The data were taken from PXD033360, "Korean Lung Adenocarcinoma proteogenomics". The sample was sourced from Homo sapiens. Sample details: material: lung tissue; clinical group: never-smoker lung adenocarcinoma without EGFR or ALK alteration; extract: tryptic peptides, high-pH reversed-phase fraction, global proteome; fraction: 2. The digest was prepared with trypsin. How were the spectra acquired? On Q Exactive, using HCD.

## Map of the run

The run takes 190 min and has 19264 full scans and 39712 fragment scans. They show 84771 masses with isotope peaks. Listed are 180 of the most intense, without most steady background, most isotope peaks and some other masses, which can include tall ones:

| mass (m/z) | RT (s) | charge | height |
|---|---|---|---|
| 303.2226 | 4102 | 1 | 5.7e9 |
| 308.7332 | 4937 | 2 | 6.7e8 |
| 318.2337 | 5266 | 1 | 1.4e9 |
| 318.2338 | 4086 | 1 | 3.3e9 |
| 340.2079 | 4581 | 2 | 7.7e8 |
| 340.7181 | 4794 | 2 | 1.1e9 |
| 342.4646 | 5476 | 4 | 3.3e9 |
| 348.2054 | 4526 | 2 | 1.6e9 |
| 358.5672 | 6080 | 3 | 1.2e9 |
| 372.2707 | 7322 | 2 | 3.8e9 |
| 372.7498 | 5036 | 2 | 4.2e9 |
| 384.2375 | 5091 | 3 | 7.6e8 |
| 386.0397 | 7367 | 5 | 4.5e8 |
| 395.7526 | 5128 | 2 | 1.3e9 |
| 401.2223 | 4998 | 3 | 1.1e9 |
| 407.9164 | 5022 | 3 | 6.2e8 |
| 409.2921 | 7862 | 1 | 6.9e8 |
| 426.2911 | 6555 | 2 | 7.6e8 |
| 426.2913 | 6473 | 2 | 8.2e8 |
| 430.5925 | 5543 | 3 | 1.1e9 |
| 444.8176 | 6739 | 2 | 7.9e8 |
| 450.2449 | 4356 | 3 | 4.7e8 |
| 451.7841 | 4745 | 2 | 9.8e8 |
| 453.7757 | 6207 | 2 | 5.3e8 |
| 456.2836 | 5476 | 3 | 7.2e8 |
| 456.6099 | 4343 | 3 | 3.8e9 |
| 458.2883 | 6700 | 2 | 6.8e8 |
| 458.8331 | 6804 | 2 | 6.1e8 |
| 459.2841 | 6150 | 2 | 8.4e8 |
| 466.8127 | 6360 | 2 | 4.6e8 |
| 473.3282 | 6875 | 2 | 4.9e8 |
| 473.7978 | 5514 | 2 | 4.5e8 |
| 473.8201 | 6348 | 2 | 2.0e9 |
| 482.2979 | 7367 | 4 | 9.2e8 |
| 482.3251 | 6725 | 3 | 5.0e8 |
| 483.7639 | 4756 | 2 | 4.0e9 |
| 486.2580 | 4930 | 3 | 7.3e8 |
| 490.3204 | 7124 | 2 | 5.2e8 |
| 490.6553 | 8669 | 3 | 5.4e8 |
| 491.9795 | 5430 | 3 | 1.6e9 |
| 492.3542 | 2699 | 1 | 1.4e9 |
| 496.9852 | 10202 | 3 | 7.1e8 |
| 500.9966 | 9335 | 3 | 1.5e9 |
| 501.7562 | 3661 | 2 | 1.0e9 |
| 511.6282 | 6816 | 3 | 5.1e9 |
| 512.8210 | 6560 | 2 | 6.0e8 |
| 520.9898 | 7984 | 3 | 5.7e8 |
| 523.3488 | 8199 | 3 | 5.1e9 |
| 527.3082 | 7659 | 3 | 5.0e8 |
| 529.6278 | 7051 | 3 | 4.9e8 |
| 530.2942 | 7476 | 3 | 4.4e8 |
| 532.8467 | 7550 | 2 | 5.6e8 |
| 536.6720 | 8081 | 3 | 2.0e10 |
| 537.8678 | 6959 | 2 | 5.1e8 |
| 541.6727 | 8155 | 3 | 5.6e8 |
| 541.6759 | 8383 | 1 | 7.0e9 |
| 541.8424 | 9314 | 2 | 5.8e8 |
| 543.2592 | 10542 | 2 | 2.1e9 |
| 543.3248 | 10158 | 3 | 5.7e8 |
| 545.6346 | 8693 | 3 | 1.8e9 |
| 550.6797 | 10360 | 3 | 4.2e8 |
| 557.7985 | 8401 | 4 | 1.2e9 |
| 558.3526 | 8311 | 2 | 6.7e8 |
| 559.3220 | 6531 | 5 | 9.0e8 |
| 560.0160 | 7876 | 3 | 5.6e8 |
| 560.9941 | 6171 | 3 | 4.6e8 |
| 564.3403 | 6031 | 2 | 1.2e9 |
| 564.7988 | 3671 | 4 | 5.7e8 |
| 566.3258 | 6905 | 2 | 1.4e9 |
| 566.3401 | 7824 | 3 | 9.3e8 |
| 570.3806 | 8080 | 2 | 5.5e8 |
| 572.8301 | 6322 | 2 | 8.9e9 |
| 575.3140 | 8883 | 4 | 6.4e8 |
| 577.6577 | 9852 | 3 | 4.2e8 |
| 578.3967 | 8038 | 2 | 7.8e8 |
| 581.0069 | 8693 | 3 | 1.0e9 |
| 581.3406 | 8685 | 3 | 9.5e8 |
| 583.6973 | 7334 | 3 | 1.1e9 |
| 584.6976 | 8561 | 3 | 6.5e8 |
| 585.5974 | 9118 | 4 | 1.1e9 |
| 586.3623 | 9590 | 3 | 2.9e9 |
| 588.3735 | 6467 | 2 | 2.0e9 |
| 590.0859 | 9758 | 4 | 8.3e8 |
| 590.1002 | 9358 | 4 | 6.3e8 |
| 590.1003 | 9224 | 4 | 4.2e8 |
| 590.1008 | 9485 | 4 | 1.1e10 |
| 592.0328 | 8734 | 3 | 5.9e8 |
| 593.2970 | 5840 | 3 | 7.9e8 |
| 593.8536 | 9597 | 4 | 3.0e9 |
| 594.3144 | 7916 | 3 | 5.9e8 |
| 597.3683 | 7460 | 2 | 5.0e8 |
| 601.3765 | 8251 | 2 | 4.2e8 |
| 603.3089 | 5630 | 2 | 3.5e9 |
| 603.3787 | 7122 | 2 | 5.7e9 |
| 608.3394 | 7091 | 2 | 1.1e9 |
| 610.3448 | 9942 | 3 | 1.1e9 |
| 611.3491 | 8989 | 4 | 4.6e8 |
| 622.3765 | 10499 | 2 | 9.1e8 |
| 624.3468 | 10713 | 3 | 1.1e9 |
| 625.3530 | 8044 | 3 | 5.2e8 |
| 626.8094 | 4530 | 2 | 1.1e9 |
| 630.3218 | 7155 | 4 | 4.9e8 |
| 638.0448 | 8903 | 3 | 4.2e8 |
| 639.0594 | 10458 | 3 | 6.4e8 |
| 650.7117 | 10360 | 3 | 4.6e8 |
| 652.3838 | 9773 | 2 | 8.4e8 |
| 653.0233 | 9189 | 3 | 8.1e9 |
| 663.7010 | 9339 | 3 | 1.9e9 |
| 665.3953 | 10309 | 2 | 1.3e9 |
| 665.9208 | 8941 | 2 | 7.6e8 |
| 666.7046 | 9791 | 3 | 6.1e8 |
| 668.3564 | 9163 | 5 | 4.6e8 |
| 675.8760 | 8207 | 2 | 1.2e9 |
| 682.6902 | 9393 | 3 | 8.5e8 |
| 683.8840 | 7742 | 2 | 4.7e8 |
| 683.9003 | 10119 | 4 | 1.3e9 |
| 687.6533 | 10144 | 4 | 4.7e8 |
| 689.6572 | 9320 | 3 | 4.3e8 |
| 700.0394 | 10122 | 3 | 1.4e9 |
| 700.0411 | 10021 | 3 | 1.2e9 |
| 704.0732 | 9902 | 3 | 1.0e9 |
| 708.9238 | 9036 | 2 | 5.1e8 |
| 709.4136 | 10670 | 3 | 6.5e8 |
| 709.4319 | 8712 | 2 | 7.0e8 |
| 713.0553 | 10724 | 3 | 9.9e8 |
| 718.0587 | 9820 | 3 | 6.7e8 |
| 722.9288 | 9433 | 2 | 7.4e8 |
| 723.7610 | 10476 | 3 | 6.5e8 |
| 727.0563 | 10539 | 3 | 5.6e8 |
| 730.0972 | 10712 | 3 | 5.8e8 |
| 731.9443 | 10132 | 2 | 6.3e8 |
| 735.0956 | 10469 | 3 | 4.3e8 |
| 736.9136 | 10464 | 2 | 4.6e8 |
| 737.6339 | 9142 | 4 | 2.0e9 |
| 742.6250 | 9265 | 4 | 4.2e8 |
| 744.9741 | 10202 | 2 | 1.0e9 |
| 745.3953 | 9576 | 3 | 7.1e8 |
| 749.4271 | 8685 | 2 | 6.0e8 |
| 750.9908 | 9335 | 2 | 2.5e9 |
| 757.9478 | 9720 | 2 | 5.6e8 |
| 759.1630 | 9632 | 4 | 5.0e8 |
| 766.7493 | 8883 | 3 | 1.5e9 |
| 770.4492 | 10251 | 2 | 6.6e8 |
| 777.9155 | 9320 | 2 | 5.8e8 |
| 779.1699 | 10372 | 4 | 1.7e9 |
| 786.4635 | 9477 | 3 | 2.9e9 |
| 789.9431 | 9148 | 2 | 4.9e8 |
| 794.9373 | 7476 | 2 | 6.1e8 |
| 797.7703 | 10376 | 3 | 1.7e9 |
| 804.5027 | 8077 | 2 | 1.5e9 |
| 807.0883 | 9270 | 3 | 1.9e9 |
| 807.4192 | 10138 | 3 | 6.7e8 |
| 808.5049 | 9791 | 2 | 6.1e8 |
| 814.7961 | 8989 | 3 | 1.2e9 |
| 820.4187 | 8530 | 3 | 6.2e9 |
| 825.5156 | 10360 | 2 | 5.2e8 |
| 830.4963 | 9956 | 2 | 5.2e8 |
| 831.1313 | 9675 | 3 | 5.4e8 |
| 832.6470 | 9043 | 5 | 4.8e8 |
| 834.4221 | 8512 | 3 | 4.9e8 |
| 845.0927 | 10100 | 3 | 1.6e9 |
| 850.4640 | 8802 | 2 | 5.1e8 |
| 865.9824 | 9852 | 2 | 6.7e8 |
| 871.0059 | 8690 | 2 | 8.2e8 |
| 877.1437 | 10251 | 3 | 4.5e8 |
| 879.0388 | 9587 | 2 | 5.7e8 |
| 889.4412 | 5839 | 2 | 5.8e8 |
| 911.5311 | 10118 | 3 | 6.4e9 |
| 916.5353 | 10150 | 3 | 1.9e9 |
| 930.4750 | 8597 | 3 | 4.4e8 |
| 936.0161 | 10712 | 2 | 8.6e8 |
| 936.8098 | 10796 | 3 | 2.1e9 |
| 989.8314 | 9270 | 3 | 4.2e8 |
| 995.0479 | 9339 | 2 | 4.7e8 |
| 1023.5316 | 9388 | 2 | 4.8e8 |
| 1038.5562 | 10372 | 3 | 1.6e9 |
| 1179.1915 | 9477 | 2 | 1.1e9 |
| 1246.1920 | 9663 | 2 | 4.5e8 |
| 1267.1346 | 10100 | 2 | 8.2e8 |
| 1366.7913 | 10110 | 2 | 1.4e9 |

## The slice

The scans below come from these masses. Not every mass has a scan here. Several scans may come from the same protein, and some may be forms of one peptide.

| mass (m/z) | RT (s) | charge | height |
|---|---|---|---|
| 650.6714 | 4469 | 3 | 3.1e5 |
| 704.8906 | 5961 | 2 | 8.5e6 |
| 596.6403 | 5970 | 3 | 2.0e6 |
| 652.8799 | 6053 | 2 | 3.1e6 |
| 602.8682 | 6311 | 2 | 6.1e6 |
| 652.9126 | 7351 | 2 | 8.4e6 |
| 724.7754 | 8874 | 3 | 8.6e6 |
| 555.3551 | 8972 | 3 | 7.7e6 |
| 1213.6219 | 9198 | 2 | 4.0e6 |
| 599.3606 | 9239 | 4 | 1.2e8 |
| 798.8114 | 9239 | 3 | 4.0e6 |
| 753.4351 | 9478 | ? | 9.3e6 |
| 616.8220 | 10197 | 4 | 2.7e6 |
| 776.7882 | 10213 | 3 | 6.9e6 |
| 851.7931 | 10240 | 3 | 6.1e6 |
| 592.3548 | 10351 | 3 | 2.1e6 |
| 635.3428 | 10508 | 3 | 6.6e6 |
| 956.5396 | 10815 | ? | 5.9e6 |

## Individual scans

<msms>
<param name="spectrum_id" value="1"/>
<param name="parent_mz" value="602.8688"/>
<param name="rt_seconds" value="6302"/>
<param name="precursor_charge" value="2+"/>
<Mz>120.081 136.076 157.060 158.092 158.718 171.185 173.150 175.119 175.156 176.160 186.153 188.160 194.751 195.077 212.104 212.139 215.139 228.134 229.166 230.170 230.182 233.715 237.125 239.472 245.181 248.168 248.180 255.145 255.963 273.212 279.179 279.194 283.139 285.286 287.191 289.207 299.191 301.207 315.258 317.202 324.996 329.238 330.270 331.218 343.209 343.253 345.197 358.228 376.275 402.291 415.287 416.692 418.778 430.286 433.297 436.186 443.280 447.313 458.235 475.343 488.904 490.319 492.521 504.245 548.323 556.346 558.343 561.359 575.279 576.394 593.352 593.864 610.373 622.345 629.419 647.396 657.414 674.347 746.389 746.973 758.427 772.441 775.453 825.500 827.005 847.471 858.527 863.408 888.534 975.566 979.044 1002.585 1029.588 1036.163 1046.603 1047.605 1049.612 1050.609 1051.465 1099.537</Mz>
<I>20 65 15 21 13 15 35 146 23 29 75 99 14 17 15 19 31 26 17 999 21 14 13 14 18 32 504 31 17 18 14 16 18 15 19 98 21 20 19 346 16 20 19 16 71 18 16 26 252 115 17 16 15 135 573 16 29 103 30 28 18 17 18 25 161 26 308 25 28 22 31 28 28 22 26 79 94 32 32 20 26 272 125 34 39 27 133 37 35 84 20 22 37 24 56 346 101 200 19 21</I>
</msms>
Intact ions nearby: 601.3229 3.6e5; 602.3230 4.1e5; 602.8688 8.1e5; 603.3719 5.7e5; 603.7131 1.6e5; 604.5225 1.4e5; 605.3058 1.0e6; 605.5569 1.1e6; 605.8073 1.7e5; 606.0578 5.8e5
What each peak is:
- y1 +K(tmt), 376.275
- y2 +G, 433.297
- y3 +D, 548.323
- y4 +V, 647.396
- y5 +Q, 775.453
- y6 +I, 888.534
- b1 +(tmt)-S, 317.202
- b2 +I, 430.286
- b3 +Q, 558.343
- b4 +V, 657.414
- b5 +D, 772.441
- y2-18, 415.287
- y5-17, 758.427
- a1, 289.207
- a2, 402.291
- a4, 629.419
- p-18(2+), 593.864
- cleaved tag, 230.170
Best match: (tmt)-SIQVDGK(tmt)
Est. probability: 0.99
Protein: Ras-related protein Rab-11B (RAB11B, Q15907) (or a close relative)

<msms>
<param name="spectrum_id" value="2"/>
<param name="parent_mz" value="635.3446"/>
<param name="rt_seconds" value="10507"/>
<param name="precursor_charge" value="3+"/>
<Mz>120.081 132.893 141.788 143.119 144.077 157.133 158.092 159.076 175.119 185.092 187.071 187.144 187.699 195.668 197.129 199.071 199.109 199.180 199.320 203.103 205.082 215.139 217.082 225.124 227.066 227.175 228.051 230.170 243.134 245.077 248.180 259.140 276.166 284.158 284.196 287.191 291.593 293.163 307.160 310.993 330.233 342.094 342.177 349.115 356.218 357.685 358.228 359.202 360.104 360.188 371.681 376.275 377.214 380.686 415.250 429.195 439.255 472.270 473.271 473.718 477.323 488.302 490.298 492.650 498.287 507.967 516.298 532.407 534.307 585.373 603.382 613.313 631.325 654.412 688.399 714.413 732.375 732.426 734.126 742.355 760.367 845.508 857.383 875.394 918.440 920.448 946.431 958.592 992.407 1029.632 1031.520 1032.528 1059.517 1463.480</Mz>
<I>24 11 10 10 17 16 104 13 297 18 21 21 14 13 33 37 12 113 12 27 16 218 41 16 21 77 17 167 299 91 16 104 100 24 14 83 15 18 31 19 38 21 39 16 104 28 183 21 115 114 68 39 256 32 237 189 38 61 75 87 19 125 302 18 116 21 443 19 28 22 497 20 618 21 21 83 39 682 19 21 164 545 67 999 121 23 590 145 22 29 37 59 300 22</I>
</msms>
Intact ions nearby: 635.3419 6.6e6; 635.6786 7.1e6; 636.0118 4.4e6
What each peak is:
- y1 +R, 175.119
- y2 +T, 276.166
- y3 +T, 377.214
- y4 +L, 490.298
- y5 +I, 603.382
- y6 +E, 732.426
- y7 +I, 845.508
- y8 +L, 958.592
- y9 +A, 1029.632
- b1 +(tmt)-G, 287.191
- b2 +A, 358.228
- b3 +G, 415.250
- b4 +T, 516.298
- b5 +N(deam), 631.325
- b6 +E, 760.367
- b7 +D, 875.394
- b8 +A, 946.431
- b9 +L, 1059.517
- y1-17, 158.092
- y2-17, 259.140
- y3-18, 359.202
- y3-17, 360.188
- y4-17, 473.271
- y5-18, 585.373
- y6-18, 714.413
- b4-18, 498.287
- b5-18, 613.313
- b6-18, 742.355
- b7-18, 857.383
- a2, 330.233
- a4, 488.302
- a6, 732.375
- a8, 918.440
- a9, 1031.520
- int(GT), 159.076
- int(TT-18), 185.092
- int(DA), 187.071
- int(LT-28), 187.144
- int(LT-18), 197.129
- int(TN(deam)-18), 199.071
- int(LI-28), 199.180
- int(TT), 203.103
- int(LT), 215.139
- int(TN(deam)), 217.082
- int(IE-18), 225.124
- int(N(deam)E-18), 227.066
- int(LI), 227.175
- int(IE), 243.134
- int(N(deam)E), 245.077
- int(N(deam)ED-18), 342.094
- int(LIE), 356.218
- int(N(deam)ED), 360.104
- int(EDAL), 429.195
- cleaved tag, 230.170
Best match: (tmt)-GAGTN(deam)EDALIEILTTR
Est. probability: 0.99
Protein: Annexin A3 (ANXA3, P12429)

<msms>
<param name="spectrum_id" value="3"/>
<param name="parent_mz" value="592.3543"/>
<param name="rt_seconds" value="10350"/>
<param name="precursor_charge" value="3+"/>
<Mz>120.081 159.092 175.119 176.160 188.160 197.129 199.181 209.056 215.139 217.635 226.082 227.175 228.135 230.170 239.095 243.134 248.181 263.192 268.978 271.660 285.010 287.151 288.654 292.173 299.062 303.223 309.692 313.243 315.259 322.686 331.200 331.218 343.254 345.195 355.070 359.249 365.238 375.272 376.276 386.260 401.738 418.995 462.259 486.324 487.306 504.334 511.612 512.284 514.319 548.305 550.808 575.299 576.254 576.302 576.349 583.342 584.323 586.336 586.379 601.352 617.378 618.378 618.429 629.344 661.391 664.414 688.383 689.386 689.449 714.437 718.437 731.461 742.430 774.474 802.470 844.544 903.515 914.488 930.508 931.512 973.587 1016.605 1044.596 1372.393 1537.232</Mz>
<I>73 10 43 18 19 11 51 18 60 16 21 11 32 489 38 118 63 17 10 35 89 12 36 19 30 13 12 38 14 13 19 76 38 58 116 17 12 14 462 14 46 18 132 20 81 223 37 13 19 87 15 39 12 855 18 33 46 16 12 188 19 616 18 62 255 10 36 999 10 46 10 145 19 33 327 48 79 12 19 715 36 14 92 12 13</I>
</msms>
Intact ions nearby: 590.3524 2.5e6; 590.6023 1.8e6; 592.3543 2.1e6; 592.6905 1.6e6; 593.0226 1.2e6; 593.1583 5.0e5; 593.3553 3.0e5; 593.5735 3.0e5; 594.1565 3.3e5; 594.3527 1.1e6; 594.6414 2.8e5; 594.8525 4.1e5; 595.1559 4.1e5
What each peak is:
- y1 +K(tmt), 376.276
- y2 +Q, 504.334
- y3 +N, 618.378
- y3(2+), 309.692
- y4 +I, 731.461
- y5 +L, 844.544
- y6 +E, 973.587
- b1 +(tmt)-T, 331.218
- b2 +M, 462.259
- b3 +N, 576.302
- b4 +I, 689.386
- b5 +L, 802.470
- b6 +E, 931.512
- b7 +L, 1044.596
- y1-17, 359.249
- y2-18, 486.324
- y3-17, 601.352
- y4-17, 714.437
- b6-17, 914.488
- a1, 303.223
- a3, 548.305
- a4, 661.391
- a5, 774.474
- a6, 903.515
- a7, 1016.605
- int(IL-28), 199.181
- int(LE-28), 215.139
- int(IL), 227.175
- int(NI), 228.135
- int(LE), 243.134
- cleaved tag, 230.170
Best match: (tmt)-TMNILELINQK(tmt)
Est. probability: 0.99
Protein: Phospholipid-transporting ATPase IF (ATP11B, Q9Y2G3)

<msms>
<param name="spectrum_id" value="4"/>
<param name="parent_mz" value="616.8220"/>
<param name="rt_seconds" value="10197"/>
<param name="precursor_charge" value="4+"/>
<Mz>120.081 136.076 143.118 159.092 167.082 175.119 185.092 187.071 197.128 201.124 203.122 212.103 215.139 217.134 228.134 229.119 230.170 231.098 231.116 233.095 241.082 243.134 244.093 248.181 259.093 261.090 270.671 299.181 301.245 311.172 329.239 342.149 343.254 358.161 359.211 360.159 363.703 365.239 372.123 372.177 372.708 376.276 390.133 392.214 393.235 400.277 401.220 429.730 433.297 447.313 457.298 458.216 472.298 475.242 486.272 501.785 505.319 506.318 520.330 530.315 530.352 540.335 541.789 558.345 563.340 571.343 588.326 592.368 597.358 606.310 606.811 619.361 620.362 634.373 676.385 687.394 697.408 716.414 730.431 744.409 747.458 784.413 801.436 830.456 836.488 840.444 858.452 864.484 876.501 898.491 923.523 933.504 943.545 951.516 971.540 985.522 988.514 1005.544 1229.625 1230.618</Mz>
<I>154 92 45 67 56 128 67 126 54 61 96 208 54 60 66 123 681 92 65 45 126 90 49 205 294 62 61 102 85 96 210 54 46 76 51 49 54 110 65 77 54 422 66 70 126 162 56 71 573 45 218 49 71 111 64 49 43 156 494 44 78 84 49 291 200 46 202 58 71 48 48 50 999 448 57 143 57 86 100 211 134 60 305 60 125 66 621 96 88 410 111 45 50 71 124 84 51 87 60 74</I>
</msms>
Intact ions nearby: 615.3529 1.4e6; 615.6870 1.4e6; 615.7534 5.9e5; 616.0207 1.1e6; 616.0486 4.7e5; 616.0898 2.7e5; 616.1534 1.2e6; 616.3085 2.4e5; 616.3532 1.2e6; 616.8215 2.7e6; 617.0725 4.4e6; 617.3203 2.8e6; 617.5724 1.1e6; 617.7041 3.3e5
What each peak is:
- y1 +K(tmt), 376.276
- y2 +G, 433.297
- y3 +S, 520.330
- y4 +N, 634.373
- y5 +L, 747.458
- y6 +E, 876.501
- y7 +E, 1005.544
- b1 +(tmt)-V, 329.239
- b2 +A, 400.277
- b3 +G, 457.298
- b4 +T, 558.345
- b6 +GE, 744.409
- b7 +G, 801.436
- b8 +G, 858.452
- b9 +L, 971.540
- b11 +EE, 1229.625
- y5-17, 730.431
- y7-17, 988.514
- b4-18, 540.335
- b5-18, 597.358
- b8-18, 840.444
- a1, 301.245
- a4, 530.352
- a6, 716.414
- a8, 830.456
- a9, 943.545
- int(GGL), 228.134
- int(GEG), 244.093
- int(EMV-18), 342.149
- int(VEE), 358.161
- int(EMV), 360.159
- int(EEM-18), 372.123
- int(LEE), 372.177
- int(EEM), 390.133
- cleaved tag, 230.170
- b11 isotope, 1230.618
Best match: (tmt)-VAGTGEGGLEEMVEELNSGK(tmt)
Est. probability: 0.99
Protein: Drebrin-like protein (DBNL, Q9UJU6)

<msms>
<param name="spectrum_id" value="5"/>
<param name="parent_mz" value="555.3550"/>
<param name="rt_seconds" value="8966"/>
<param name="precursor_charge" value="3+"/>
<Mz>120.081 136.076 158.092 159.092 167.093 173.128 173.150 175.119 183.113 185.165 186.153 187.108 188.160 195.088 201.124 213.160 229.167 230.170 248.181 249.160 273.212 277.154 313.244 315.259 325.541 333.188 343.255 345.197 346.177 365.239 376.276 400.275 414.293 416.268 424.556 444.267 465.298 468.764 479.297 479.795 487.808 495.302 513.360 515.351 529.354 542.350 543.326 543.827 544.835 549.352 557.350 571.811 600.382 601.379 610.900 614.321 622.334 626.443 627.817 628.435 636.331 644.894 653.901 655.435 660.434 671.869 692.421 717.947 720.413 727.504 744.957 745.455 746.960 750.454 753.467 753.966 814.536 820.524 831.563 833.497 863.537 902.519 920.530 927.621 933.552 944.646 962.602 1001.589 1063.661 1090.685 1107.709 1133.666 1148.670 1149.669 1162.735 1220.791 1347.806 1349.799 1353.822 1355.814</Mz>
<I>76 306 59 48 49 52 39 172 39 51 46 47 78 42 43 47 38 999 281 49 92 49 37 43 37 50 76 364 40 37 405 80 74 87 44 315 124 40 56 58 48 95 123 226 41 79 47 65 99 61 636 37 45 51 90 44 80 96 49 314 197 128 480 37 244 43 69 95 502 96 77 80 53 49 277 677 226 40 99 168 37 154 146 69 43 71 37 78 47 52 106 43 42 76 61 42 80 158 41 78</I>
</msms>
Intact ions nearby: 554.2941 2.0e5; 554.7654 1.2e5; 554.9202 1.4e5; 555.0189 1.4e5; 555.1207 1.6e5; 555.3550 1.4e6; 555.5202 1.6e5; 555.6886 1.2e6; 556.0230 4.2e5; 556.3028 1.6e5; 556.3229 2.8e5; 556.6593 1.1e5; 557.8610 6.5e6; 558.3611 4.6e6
What each peak is:
- y1 +K(tmt), 376.276
- y5, 831.563
- y6 +L, 944.646
- y7 +Y, 1107.709
- y8 +L, 1220.791
- y8(2+), 610.900
- y9(2+) +V, 660.434
- b1 +(tmt)-D, 345.197
- b2 +V, 444.267
- b3 +L, 557.350
- b4 +Y, 720.413
- b5 +L, 833.497
- b6 +S, 920.530
- b9(2+) +VIR, 644.894
- y2-17, 515.351
- y3-17, 628.435
- y4-17, 727.504
- y5-17, 814.536
- y6-17, 927.621
- y7-17, 1090.685
- b6-18, 902.519
- b7-18, 1001.589
- a2, 416.268
- a3, 529.354
- a4, 692.421
- p-18(3+), 549.352
- int(LS-28), 173.128
- int(LS-18), 183.113
- int(VL-28), 185.165
- int(SV), 187.108
- int(LS), 201.124
- int(VL), 213.160
- int(LY-28), 249.160
- int(LY), 277.154
- imm. Y, 136.076
- cleaved tag, 230.170
Best match: (tmt)-DVLYLSVIRK(tmt)
Est. probability: 0.99
Protein: Ceramide transfer protein (CERT1, Q9Y5P4)

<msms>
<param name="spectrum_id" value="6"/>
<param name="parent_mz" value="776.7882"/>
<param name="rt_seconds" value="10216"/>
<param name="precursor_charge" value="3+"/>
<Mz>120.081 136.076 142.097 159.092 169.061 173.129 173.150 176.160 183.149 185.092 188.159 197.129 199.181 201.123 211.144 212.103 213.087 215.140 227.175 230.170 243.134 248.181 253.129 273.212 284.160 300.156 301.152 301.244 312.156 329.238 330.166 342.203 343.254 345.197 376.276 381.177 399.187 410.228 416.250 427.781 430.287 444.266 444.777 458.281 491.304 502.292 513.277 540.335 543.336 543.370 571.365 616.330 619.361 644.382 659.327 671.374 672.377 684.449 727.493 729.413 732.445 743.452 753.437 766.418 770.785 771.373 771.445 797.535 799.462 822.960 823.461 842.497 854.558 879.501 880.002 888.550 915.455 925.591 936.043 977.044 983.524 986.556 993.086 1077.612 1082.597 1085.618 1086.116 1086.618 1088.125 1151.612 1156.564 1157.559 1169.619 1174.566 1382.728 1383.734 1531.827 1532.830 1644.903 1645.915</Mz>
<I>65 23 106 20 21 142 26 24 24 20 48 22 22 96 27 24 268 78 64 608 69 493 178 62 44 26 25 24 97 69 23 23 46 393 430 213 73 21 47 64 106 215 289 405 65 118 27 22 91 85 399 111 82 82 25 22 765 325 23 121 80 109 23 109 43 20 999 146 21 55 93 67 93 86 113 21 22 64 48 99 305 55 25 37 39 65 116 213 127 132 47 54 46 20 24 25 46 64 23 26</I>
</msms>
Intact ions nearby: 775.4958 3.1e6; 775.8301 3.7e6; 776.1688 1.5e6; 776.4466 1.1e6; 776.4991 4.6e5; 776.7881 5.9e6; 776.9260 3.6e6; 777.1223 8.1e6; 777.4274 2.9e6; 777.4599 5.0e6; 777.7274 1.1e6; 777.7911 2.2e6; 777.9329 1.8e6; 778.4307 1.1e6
What each peak is:
- y1 +K(tmt), 376.276
- y2 +D, 491.304
- y3 +Q, 619.361
- y4 +L, 732.445
- y5 +R, 888.550
- y5(2+), 444.777
- y6(2+) +D, 502.292
- y12, 1531.827
- y12(2+), 766.418
- y13 +L, 1644.903
- y13(2+), 822.960
- y14(2+) +L, 879.501
- y15(2+) +I, 936.043
- b1 +(tmt)-D, 345.197
- b2 +L, 458.281
- b3 +I, 571.365
- b4 +L, 684.449
- b5 +L, 797.535
- b6 +G, 854.558
- b7 +A, 925.591
- b16(2+), 977.044
- a2, 430.287
- a3, 543.370
- p-18(3+), 770.785
- int(AVE), 300.156
- int(GATA), 301.152
- int(DRLQ), 513.277
- cleaved tag, 230.170
- y13(2+) isotope, 823.461
- y14(2+) isotope, 880.002
- y12 isotope, 1532.830
- y13 isotope, 1645.915
Best match: (tmt)-DLILLGATAVEDRLQDK(tmt)
Est. probability: 0.99
Protein: Phospholipid-transporting ATPase IF (ATP11B, Q9Y2G3)

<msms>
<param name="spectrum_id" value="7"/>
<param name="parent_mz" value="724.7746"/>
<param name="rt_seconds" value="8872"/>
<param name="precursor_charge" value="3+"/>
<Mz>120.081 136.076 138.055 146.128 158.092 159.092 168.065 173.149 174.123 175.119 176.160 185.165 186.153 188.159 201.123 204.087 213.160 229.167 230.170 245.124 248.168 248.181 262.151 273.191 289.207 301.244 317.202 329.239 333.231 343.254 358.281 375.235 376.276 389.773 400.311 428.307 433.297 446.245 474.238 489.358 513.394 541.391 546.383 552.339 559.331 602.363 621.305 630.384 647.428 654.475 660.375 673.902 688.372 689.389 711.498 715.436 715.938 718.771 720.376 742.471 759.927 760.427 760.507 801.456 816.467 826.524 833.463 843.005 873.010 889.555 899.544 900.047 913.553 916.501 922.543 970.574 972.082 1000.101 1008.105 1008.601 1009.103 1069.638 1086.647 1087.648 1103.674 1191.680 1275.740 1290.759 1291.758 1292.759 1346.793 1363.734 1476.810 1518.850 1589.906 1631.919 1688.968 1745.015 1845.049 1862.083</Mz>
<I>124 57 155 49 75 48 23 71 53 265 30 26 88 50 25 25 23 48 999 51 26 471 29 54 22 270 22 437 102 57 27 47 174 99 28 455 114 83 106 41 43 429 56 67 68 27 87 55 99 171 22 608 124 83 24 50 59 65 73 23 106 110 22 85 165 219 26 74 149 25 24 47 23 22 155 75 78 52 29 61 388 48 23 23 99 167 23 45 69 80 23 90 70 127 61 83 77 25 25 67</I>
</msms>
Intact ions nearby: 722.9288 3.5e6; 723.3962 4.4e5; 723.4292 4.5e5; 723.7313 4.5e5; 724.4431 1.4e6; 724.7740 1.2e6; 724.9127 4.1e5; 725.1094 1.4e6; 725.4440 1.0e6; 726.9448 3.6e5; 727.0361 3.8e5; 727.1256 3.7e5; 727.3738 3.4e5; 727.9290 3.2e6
What each peak is:
- y1 +R, 175.119
- y2 +S, 262.151
- y3 +L, 375.235
- y5 +NL, 602.363
- y6 +S, 689.389
- y8 +GK(tmt), 1103.674
- y8(2+), 552.339
- y10(2+) +GV, 630.384
- y11 +S, 1346.793
- y11(2+), 673.902
- y13 +GD, 1518.850
- y13(2+), 759.927
- y14 +I, 1631.919
- y14(2+), 816.467
- y15 +L, 1745.015
- y15(2+), 873.010
- y16(2+) +V, 922.543
- b1 +(tmt)-V, 329.239
- b2 +V, 428.307
- b3 +L, 541.391
- b4 +I, 654.475
- b5 +G, 711.498
- b6 +D, 826.524
- b7 +S, 913.553
- b8 +G, 970.574
- b9 +V, 1069.638
- b11(2+) +GK(tmt), 742.471
- b13(2+) +SN, 843.005
- b14(2+) +L, 899.544
- y1-17, 158.092
- y2-17, 245.124
- y8-17, 1086.647
- a1, 301.244
- a2, 400.311
- a3, 513.394
- p-18(3+), 718.771
- int(VL-28), 185.165
- int(LS), 201.123
- int(VL), 213.160
- cleaved tag, 230.170
- y13(2+) isotope, 760.427
- b14(2+) isotope, 900.047
- y8-17 isotope, 1087.648
Best match: (tmt)-VVLIGDSGVGK(tmt)SNLLSR
Est. probability: 0.99
Protein: Ras-related protein Rab-11B (RAB11B, Q15907) (or a close relative)

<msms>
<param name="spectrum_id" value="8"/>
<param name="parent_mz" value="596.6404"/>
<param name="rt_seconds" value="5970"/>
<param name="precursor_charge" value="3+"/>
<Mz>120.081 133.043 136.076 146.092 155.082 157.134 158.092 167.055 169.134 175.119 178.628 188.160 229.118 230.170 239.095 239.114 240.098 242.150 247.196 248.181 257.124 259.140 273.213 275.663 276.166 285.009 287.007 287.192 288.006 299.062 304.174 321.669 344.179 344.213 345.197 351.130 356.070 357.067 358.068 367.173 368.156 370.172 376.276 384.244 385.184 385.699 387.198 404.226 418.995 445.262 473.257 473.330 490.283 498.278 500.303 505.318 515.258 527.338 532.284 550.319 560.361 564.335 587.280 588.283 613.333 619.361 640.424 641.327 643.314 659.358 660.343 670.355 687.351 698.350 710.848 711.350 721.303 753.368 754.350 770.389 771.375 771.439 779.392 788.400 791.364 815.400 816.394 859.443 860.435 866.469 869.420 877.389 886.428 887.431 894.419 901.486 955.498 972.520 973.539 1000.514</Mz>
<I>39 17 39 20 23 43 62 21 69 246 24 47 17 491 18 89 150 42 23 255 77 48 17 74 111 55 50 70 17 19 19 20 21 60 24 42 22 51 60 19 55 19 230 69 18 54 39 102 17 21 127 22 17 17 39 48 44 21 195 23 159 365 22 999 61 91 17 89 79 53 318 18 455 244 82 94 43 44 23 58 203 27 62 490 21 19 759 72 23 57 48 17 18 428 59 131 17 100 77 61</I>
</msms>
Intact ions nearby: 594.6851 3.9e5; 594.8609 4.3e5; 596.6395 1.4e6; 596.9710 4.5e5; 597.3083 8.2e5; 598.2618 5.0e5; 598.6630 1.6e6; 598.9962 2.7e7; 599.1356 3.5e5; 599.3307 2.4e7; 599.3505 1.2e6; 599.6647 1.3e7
What each peak is:
- y1 +R, 175.119
- y2 +T, 276.166
- y3 +Q, 404.226
- y4 +Q, 532.284
- y5 +Q, 660.343
- y6 +Q, 788.400
- y7 +L, 901.486
- y8 +A, 972.520
- b1 +(tmt)-N, 344.213
- b2 +E, 473.257
- b3 +D, 588.283
- b4 +V, 687.351
- b5 +E, 816.394
- b6 +A, 887.431
- b7 +L, 1000.514
- y1-17, 158.092
- y2-17, 259.140
- y3-17, 387.198
- y4-17, 515.258
- y5-17, 643.314
- y5-18(2+), 321.669
- y6-18, 770.389
- y6-17, 771.375
- y6-18(2+), 385.699
- y8-17, 955.498
- b6-18, 869.420
- a2, 445.262
- a4, 659.358
- int(VE), 229.118
- int(LQ), 242.150
- int(QQ), 257.124
- int(QQQ), 385.184
- cleaved tag, 230.170
Best match: (tmt)-NEDVEALQQQQTR
Est. probability: 0.99
Protein: RILP-like protein 1 (RILPL1, Q5EBL4)

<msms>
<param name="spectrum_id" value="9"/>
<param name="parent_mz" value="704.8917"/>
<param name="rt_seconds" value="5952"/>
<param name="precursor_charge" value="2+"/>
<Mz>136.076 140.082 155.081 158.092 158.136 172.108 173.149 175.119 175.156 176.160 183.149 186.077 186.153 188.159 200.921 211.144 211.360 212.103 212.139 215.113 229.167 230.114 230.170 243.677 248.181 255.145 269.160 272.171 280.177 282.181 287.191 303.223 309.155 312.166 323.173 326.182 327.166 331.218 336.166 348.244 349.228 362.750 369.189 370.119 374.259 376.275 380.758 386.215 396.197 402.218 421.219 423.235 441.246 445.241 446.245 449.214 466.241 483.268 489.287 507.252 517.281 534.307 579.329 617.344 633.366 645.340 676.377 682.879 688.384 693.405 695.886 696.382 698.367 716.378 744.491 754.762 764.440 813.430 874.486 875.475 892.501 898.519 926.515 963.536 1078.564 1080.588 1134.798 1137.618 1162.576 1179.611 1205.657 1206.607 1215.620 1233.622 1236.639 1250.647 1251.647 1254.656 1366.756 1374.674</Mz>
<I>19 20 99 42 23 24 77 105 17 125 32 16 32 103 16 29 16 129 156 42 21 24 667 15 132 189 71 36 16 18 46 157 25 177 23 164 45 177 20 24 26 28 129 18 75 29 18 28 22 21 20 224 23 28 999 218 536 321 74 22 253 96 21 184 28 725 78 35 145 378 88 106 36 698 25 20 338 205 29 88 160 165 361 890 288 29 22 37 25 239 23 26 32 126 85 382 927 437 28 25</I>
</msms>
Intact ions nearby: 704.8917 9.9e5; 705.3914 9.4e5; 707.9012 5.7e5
What each peak is:
- y1 +R, 175.119
- y2 +P, 272.171
- y4 +GG, 386.215
- y5 +P, 483.268
- y7 +PL, 693.405
- y8 +A, 764.440
- y9 +Q, 892.501
- y10 +A, 963.536
- y11 +D, 1078.564
- b1 +(tmt)-T, 331.218
- b2 +D, 446.245
- b3 +A, 517.281
- b4 +Q, 645.340
- b5 +A, 716.378
- b6 +P, 813.430
- b7 +L, 926.515
- b9 +PG, 1080.588
- b10 +G, 1137.618
- y1-17, 158.092
- y2-17, 255.145
- y3-17, 312.166
- y4-17, 369.189
- y5-17, 466.241
- y6-17, 579.329
- y7-17, 676.377
- y9-17, 875.475
- b5-18, 698.367
- a1, 303.223
- a3, 489.287
- a4, 617.344
- a5, 688.384
- a7, 898.519
- p-18(2+), 695.886
- p-17(2+), 696.382
- int(PG), 155.081
- int(PL-28), 183.149
- int(PL), 211.144
- int(PGG), 212.103
- int(APL), 282.181
- int(PGGP), 309.155
- cleaved tag, 230.170
Best match: (tmt)-TDAQAPLPGGPR
Est. probability: 0.99
Protein: Solute carrier family 67 member A1 (SLC67A1, Q96BI1)

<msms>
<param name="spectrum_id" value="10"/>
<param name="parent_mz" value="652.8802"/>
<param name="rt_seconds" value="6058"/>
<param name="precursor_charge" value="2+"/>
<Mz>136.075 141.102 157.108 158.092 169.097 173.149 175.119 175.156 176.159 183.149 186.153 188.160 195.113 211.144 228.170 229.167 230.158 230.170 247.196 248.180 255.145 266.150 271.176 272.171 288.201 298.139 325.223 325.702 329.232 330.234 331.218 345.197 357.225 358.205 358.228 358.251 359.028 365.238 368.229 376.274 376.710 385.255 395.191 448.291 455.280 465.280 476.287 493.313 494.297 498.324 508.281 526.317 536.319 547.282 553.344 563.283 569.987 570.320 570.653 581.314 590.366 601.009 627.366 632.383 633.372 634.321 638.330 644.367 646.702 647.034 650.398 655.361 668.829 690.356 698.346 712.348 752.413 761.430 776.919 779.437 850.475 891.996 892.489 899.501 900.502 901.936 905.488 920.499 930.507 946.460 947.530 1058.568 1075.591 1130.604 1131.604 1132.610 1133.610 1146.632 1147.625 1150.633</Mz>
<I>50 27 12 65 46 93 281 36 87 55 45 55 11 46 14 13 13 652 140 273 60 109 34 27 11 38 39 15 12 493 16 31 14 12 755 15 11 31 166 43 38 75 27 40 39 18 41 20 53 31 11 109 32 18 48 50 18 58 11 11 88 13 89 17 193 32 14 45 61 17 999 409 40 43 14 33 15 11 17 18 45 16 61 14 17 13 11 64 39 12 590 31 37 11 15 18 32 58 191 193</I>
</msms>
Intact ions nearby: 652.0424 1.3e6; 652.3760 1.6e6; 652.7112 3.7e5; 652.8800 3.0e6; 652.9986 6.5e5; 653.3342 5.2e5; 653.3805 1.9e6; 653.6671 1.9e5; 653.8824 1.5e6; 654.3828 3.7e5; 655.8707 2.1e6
What each peak is:
- y1 +R, 175.119
- y2 +L, 288.201
- y3 +P, 385.255
- y5 +PA, 553.344
- y6 +P, 650.398
- y6(2+), 325.702
- y7 +E, 779.437
- y8 +A, 850.475
- y9 +P, 947.530
- b1 +(tmt)-Q, 358.228
- b2 +P, 455.280
- b3 +A, 526.317
- b4 +E, 655.361
- b5 +P, 752.413
- b7 +PA, 920.499
- y1-18, 157.108
- y1-17, 158.092
- y2-17, 271.176
- y3-17, 368.229
- y5-17, 536.319
- y6-17, 633.372
- y7-18, 761.430
- y9-17, 930.507
- b4-17, 638.330
- a1, 330.234
- a3, 498.324
- a4, 627.366
- p-17(2+), 644.367
- int(PA-28), 141.102
- int(PA), 169.097
- int(PL-28), 183.149
- int(PP), 195.113
- int(PL), 211.144
- int(PPA), 266.150
- int(PAE), 298.139
- int(PAEP), 395.191
- int(PPAPL), 476.287
- int(PAEPPA), 563.283
- cleaved tag, 230.170
Best match: (tmt)-QPAEPPAPLR
Est. probability: 0.99
Protein: Tensin-1 (TNS1, Q9HBL0)

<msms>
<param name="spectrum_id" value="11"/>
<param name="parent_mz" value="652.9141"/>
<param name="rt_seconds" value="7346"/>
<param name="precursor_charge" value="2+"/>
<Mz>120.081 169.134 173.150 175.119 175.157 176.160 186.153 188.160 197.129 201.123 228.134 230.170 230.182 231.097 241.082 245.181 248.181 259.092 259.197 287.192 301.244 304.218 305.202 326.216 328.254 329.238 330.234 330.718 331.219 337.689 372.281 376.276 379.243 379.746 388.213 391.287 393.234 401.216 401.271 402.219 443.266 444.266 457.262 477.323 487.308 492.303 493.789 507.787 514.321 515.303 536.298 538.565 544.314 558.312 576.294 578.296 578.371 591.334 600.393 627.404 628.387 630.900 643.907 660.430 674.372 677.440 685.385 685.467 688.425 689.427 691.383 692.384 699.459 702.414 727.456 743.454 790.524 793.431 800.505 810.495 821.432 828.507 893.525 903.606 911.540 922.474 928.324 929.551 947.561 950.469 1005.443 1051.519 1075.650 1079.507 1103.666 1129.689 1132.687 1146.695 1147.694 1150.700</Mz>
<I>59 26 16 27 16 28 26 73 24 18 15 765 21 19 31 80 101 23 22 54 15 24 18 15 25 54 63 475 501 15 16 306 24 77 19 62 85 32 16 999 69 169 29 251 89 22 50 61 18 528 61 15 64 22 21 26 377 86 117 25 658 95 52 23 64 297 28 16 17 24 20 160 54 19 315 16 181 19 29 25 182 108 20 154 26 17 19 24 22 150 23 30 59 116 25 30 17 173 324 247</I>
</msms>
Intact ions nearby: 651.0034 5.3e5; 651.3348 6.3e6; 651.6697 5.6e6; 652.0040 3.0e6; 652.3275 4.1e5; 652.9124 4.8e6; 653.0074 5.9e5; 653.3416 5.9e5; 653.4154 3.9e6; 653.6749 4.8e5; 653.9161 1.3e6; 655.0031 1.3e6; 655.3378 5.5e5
What each peak is:
- y1 +K(tmt), 376.276
- y2 +T, 477.323
- y3 +T, 578.371
- y4 +V, 677.440
- y5 +I, 790.524
- y6 +I, 903.606
- b1 +(tmt)-G, 287.192
- b2 +D, 402.219
- b3 +I, 515.303
- b4 +I, 628.387
- b5 +V, 727.456
- b6 +T, 828.507
- b7 +T, 929.551
- b6-18, 810.495
- b7-18, 911.540
- a1, 259.197
- a3, 487.308
- a4, 600.393
- a5, 699.459
- a6, 800.505
- p-18(2+), 643.907
- int(VT), 201.123
- cleaved tag, 230.170
Best match: (tmt)-GDIIVTTK(tmt)
Est. probability: 0.99
Protein: Exocyst complex component 2 (EXOC2, Q96KP1)

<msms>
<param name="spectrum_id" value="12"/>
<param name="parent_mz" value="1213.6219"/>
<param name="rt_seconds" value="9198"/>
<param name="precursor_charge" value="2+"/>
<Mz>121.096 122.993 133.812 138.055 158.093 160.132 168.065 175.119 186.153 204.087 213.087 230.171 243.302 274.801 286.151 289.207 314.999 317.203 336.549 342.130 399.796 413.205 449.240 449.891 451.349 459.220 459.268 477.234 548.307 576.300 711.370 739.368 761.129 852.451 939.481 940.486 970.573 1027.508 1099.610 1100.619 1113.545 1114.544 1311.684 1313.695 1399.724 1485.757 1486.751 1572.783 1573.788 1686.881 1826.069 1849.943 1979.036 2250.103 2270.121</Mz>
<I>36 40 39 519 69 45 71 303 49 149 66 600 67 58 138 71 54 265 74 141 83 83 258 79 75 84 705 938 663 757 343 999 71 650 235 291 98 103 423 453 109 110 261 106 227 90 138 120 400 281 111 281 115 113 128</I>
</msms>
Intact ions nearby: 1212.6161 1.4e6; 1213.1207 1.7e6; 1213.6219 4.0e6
What each peak is:
- y1 +R, 175.119
- y4 +GVQ, 459.268
- y9, 970.573
- y10 +E, 1099.610
- y12 +PD, 1311.684
- y14 +SS, 1485.757
- y15 +S, 1572.783
- b1 +(tmt)-S, 317.203
- b2 +C(cam), 477.234
- b3 +V, 576.300
- b4 +Y, 739.368
- b5 +I, 852.451
- b6 +S, 939.481
- b8 +SS, 1113.545
- b19, 2250.103
- y1-17, 158.093
- y2-17, 286.151
- b2-18, 459.220
- a1, 289.207
- a2, 449.240
- a3, 548.307
- a4, 711.370
- int(PD), 213.087
- int(PDE), 342.130
- cleaved tag, 230.171
- b6 isotope, 940.486
- y10 isotope, 1100.619
- b8 isotope, 1114.544
- y14 isotope, 1486.751
- y15 isotope, 1573.788
Best match: (tmt)-SC(cam)VYISSSPDEVALVEGVQR isolated at M+2
Est. probability: 0.99
Protein: Phospholipid-transporting ATPase IH (ATP11A, P98196)

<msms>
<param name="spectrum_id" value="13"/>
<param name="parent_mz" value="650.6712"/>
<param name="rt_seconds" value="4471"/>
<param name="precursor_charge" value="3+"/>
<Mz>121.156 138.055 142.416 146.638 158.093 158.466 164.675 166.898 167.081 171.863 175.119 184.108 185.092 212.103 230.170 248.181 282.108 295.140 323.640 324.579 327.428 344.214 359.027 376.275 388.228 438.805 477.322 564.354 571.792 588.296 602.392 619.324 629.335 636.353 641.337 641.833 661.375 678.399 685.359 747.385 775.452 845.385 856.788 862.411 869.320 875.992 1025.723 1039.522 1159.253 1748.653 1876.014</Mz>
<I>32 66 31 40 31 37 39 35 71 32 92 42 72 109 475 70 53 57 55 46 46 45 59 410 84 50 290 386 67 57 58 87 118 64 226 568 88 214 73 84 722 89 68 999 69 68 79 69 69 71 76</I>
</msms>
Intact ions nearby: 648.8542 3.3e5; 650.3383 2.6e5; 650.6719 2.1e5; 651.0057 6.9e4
What each peak is: nothing assigned
Best match: none found

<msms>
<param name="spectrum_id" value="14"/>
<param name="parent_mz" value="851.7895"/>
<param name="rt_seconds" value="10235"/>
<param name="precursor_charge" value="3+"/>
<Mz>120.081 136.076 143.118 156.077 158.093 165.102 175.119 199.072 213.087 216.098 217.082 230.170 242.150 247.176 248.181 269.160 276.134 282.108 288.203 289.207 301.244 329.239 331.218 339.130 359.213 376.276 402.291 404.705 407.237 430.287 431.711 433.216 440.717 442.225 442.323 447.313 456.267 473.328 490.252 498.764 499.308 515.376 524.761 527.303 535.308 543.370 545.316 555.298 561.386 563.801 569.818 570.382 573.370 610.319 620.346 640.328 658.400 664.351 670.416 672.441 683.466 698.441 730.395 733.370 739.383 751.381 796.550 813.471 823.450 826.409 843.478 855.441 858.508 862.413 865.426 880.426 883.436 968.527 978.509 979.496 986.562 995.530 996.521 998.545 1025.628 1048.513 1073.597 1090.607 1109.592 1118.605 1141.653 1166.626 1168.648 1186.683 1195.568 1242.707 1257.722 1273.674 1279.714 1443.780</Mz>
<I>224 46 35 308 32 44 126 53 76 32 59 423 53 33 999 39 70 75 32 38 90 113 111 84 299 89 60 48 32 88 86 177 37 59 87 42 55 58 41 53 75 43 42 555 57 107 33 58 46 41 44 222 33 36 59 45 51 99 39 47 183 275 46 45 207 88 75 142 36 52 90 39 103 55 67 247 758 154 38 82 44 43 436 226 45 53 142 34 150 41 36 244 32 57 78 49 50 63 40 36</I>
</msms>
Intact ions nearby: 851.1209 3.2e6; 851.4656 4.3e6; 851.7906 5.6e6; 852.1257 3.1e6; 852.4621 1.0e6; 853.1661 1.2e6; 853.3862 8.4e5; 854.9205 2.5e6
What each peak is:
- y1 +R, 175.119
- y2 +L, 288.203
- y5 +TLA, 573.370
- y6 +V, 672.441
- y8 +GE, 858.508
- y9 +Q, 986.562
- y10 +S, 1073.597
- y11 +I, 1186.683
- y12 +A, 1257.722
- b3 +(tmt)-SAF, 535.308
- b4 +E, 664.351
- b5 +S, 751.381
- b6 +E, 880.426
- b7 +V, 979.496
- b9 +SE, 1195.568
- y1-17, 158.093
- b5-18, 733.370
- b6-18, 862.413
- b8-18, 1048.513
- a1, 289.207
- imm. F, 120.081
- cleaved tag, 230.170
Best match: (tmt)-SAFESEVSEVAISQGEVTLALR isolated at M+2
Est. probability: 0.99
Protein: Aldehyde dehydrogenase family 3 member B1 (ALDH3B1, P43353)

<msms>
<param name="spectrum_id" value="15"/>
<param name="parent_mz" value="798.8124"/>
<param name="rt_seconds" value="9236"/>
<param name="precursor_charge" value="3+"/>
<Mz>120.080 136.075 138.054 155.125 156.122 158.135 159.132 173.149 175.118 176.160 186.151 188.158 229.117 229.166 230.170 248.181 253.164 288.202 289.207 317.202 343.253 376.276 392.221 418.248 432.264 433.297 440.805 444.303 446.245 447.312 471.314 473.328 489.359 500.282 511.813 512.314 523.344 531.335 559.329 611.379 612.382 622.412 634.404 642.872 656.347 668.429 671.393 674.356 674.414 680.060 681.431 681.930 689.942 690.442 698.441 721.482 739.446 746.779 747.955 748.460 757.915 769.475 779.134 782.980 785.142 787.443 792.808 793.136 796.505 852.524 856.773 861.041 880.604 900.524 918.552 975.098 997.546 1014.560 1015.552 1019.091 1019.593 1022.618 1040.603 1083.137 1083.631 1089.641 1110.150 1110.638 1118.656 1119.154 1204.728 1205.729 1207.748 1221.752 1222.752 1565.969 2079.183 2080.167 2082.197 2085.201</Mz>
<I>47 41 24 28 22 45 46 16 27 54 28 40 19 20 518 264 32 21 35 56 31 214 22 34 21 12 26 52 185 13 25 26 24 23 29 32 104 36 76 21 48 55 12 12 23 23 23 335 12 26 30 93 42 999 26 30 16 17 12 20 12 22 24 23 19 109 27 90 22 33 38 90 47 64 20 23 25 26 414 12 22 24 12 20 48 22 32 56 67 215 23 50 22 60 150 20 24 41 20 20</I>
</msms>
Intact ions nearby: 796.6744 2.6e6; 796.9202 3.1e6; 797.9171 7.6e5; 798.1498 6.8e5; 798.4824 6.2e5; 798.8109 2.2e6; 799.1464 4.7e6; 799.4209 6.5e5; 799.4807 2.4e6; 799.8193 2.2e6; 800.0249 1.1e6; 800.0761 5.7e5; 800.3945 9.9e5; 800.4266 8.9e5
What each peak is:
- y1 +K(tmt), 376.276
- y3 +FK(tmt), 880.604
- y3(2+), 440.805
- y7(2+), 690.442
- y8(2+) +D, 747.955
- y10(2+) +LL, 861.041
- y11(2+) +D, 918.552
- y12(2+) +I, 975.098
- b1 +(tmt)-S, 317.202
- b2 +E, 446.245
- b3 +I, 559.329
- b4 +D, 674.356
- b5 +L, 787.443
- b6 +L, 900.524
- b7 +D, 1015.552
- b9(2+) +IR, 642.872
- b11(2+) +TE, 757.915
- y7-18(2+), 681.431
- y7-17(2+), 681.930
- y8-17(2+), 739.446
- y10-17(2+), 852.524
- b4-18, 656.347
- b7-18, 997.546
- a1, 289.207
- a2, 418.248
- a3, 531.335
- p-18(3+), 792.808
- p-17(3+), 793.136
- int(ID), 229.117
- int(IRTE), 500.282
- imm. F, 120.080
- cleaved tag, 230.170
- y8(2+) isotope, 748.460
Best match: (tmt)-SEIDLLDIRTEFK(tmt)K(tmt)
Est. probability: 0.98
Protein: Annexin A3 (ANXA3, P12429)

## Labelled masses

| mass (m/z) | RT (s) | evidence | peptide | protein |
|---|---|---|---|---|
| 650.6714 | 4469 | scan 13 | unknown | - |
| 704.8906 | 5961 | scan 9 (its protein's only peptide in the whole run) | (tmt)-TDAQAPLPGGPR | SLC67A1 (rests on one peptide) |
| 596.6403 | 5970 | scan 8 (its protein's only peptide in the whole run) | (tmt)-NEDVEALQQQQTR | RILPL1 (rests on one peptide) |
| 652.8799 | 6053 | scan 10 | (tmt)-QPAEPPAPLR | TNS1 |
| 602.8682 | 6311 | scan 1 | (tmt)-SIQVDGK(tmt) | RAB11B (or a close relative) |
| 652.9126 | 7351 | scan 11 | (tmt)-GDIIVTTK(tmt) | EXOC2 |
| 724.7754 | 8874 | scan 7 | (tmt)-VVLIGDSGVGK(tmt)SNLLSR | RAB11B (or a close relative) |
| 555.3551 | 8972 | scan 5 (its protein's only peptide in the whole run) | (tmt)-DVLYLSVIRK(tmt) | CERT1 (rests on one peptide) |
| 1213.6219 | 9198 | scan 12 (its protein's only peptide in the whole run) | (tmt)-SC(cam)VYISSSPDEVALVEGVQR isolated at M+2 | ATP11A (rests on one peptide) |
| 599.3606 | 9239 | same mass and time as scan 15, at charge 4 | (tmt)-SEIDLLDIRTEFK(tmt)K(tmt) | ANXA3 |
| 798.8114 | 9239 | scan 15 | (tmt)-SEIDLLDIRTEFK(tmt)K(tmt) | ANXA3 |
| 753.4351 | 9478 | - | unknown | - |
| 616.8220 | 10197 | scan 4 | (tmt)-VAGTGEGGLEEMVEELNSGK(tmt) | DBNL |
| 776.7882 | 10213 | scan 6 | (tmt)-DLILLGATAVEDRLQDK(tmt) | ATP11B |
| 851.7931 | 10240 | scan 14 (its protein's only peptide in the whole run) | (tmt)-SAFESEVSEVAISQGEVTLALR isolated at M+2 | ALDH3B1 (rests on one peptide) |
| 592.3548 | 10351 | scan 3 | (tmt)-TMNILELINQK(tmt) | ATP11B |
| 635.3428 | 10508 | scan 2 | (tmt)-GAGTN(deam)EDALIEILTTR | ANXA3 |
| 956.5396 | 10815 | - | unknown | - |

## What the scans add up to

- Scans 1 and 7: 2 peptides of Ras-related protein Rab-11B (RAB11B, Q15907). These scans cover residues 14-30 and 52-58 of its 218 residues. Each could also come from a close relative.
- Scans 2 and 15: 2 peptides of Annexin A3 (ANXA3, P12429). These scans cover residues 105-120 and 280-293 of its 323 residues.
- Scans 3 and 6: 2 peptides of Phospholipid-transporting ATPase IF (ATP11B, Q9Y2G3). These scans cover residues 671-687 and 726-736 of its 1177 residues.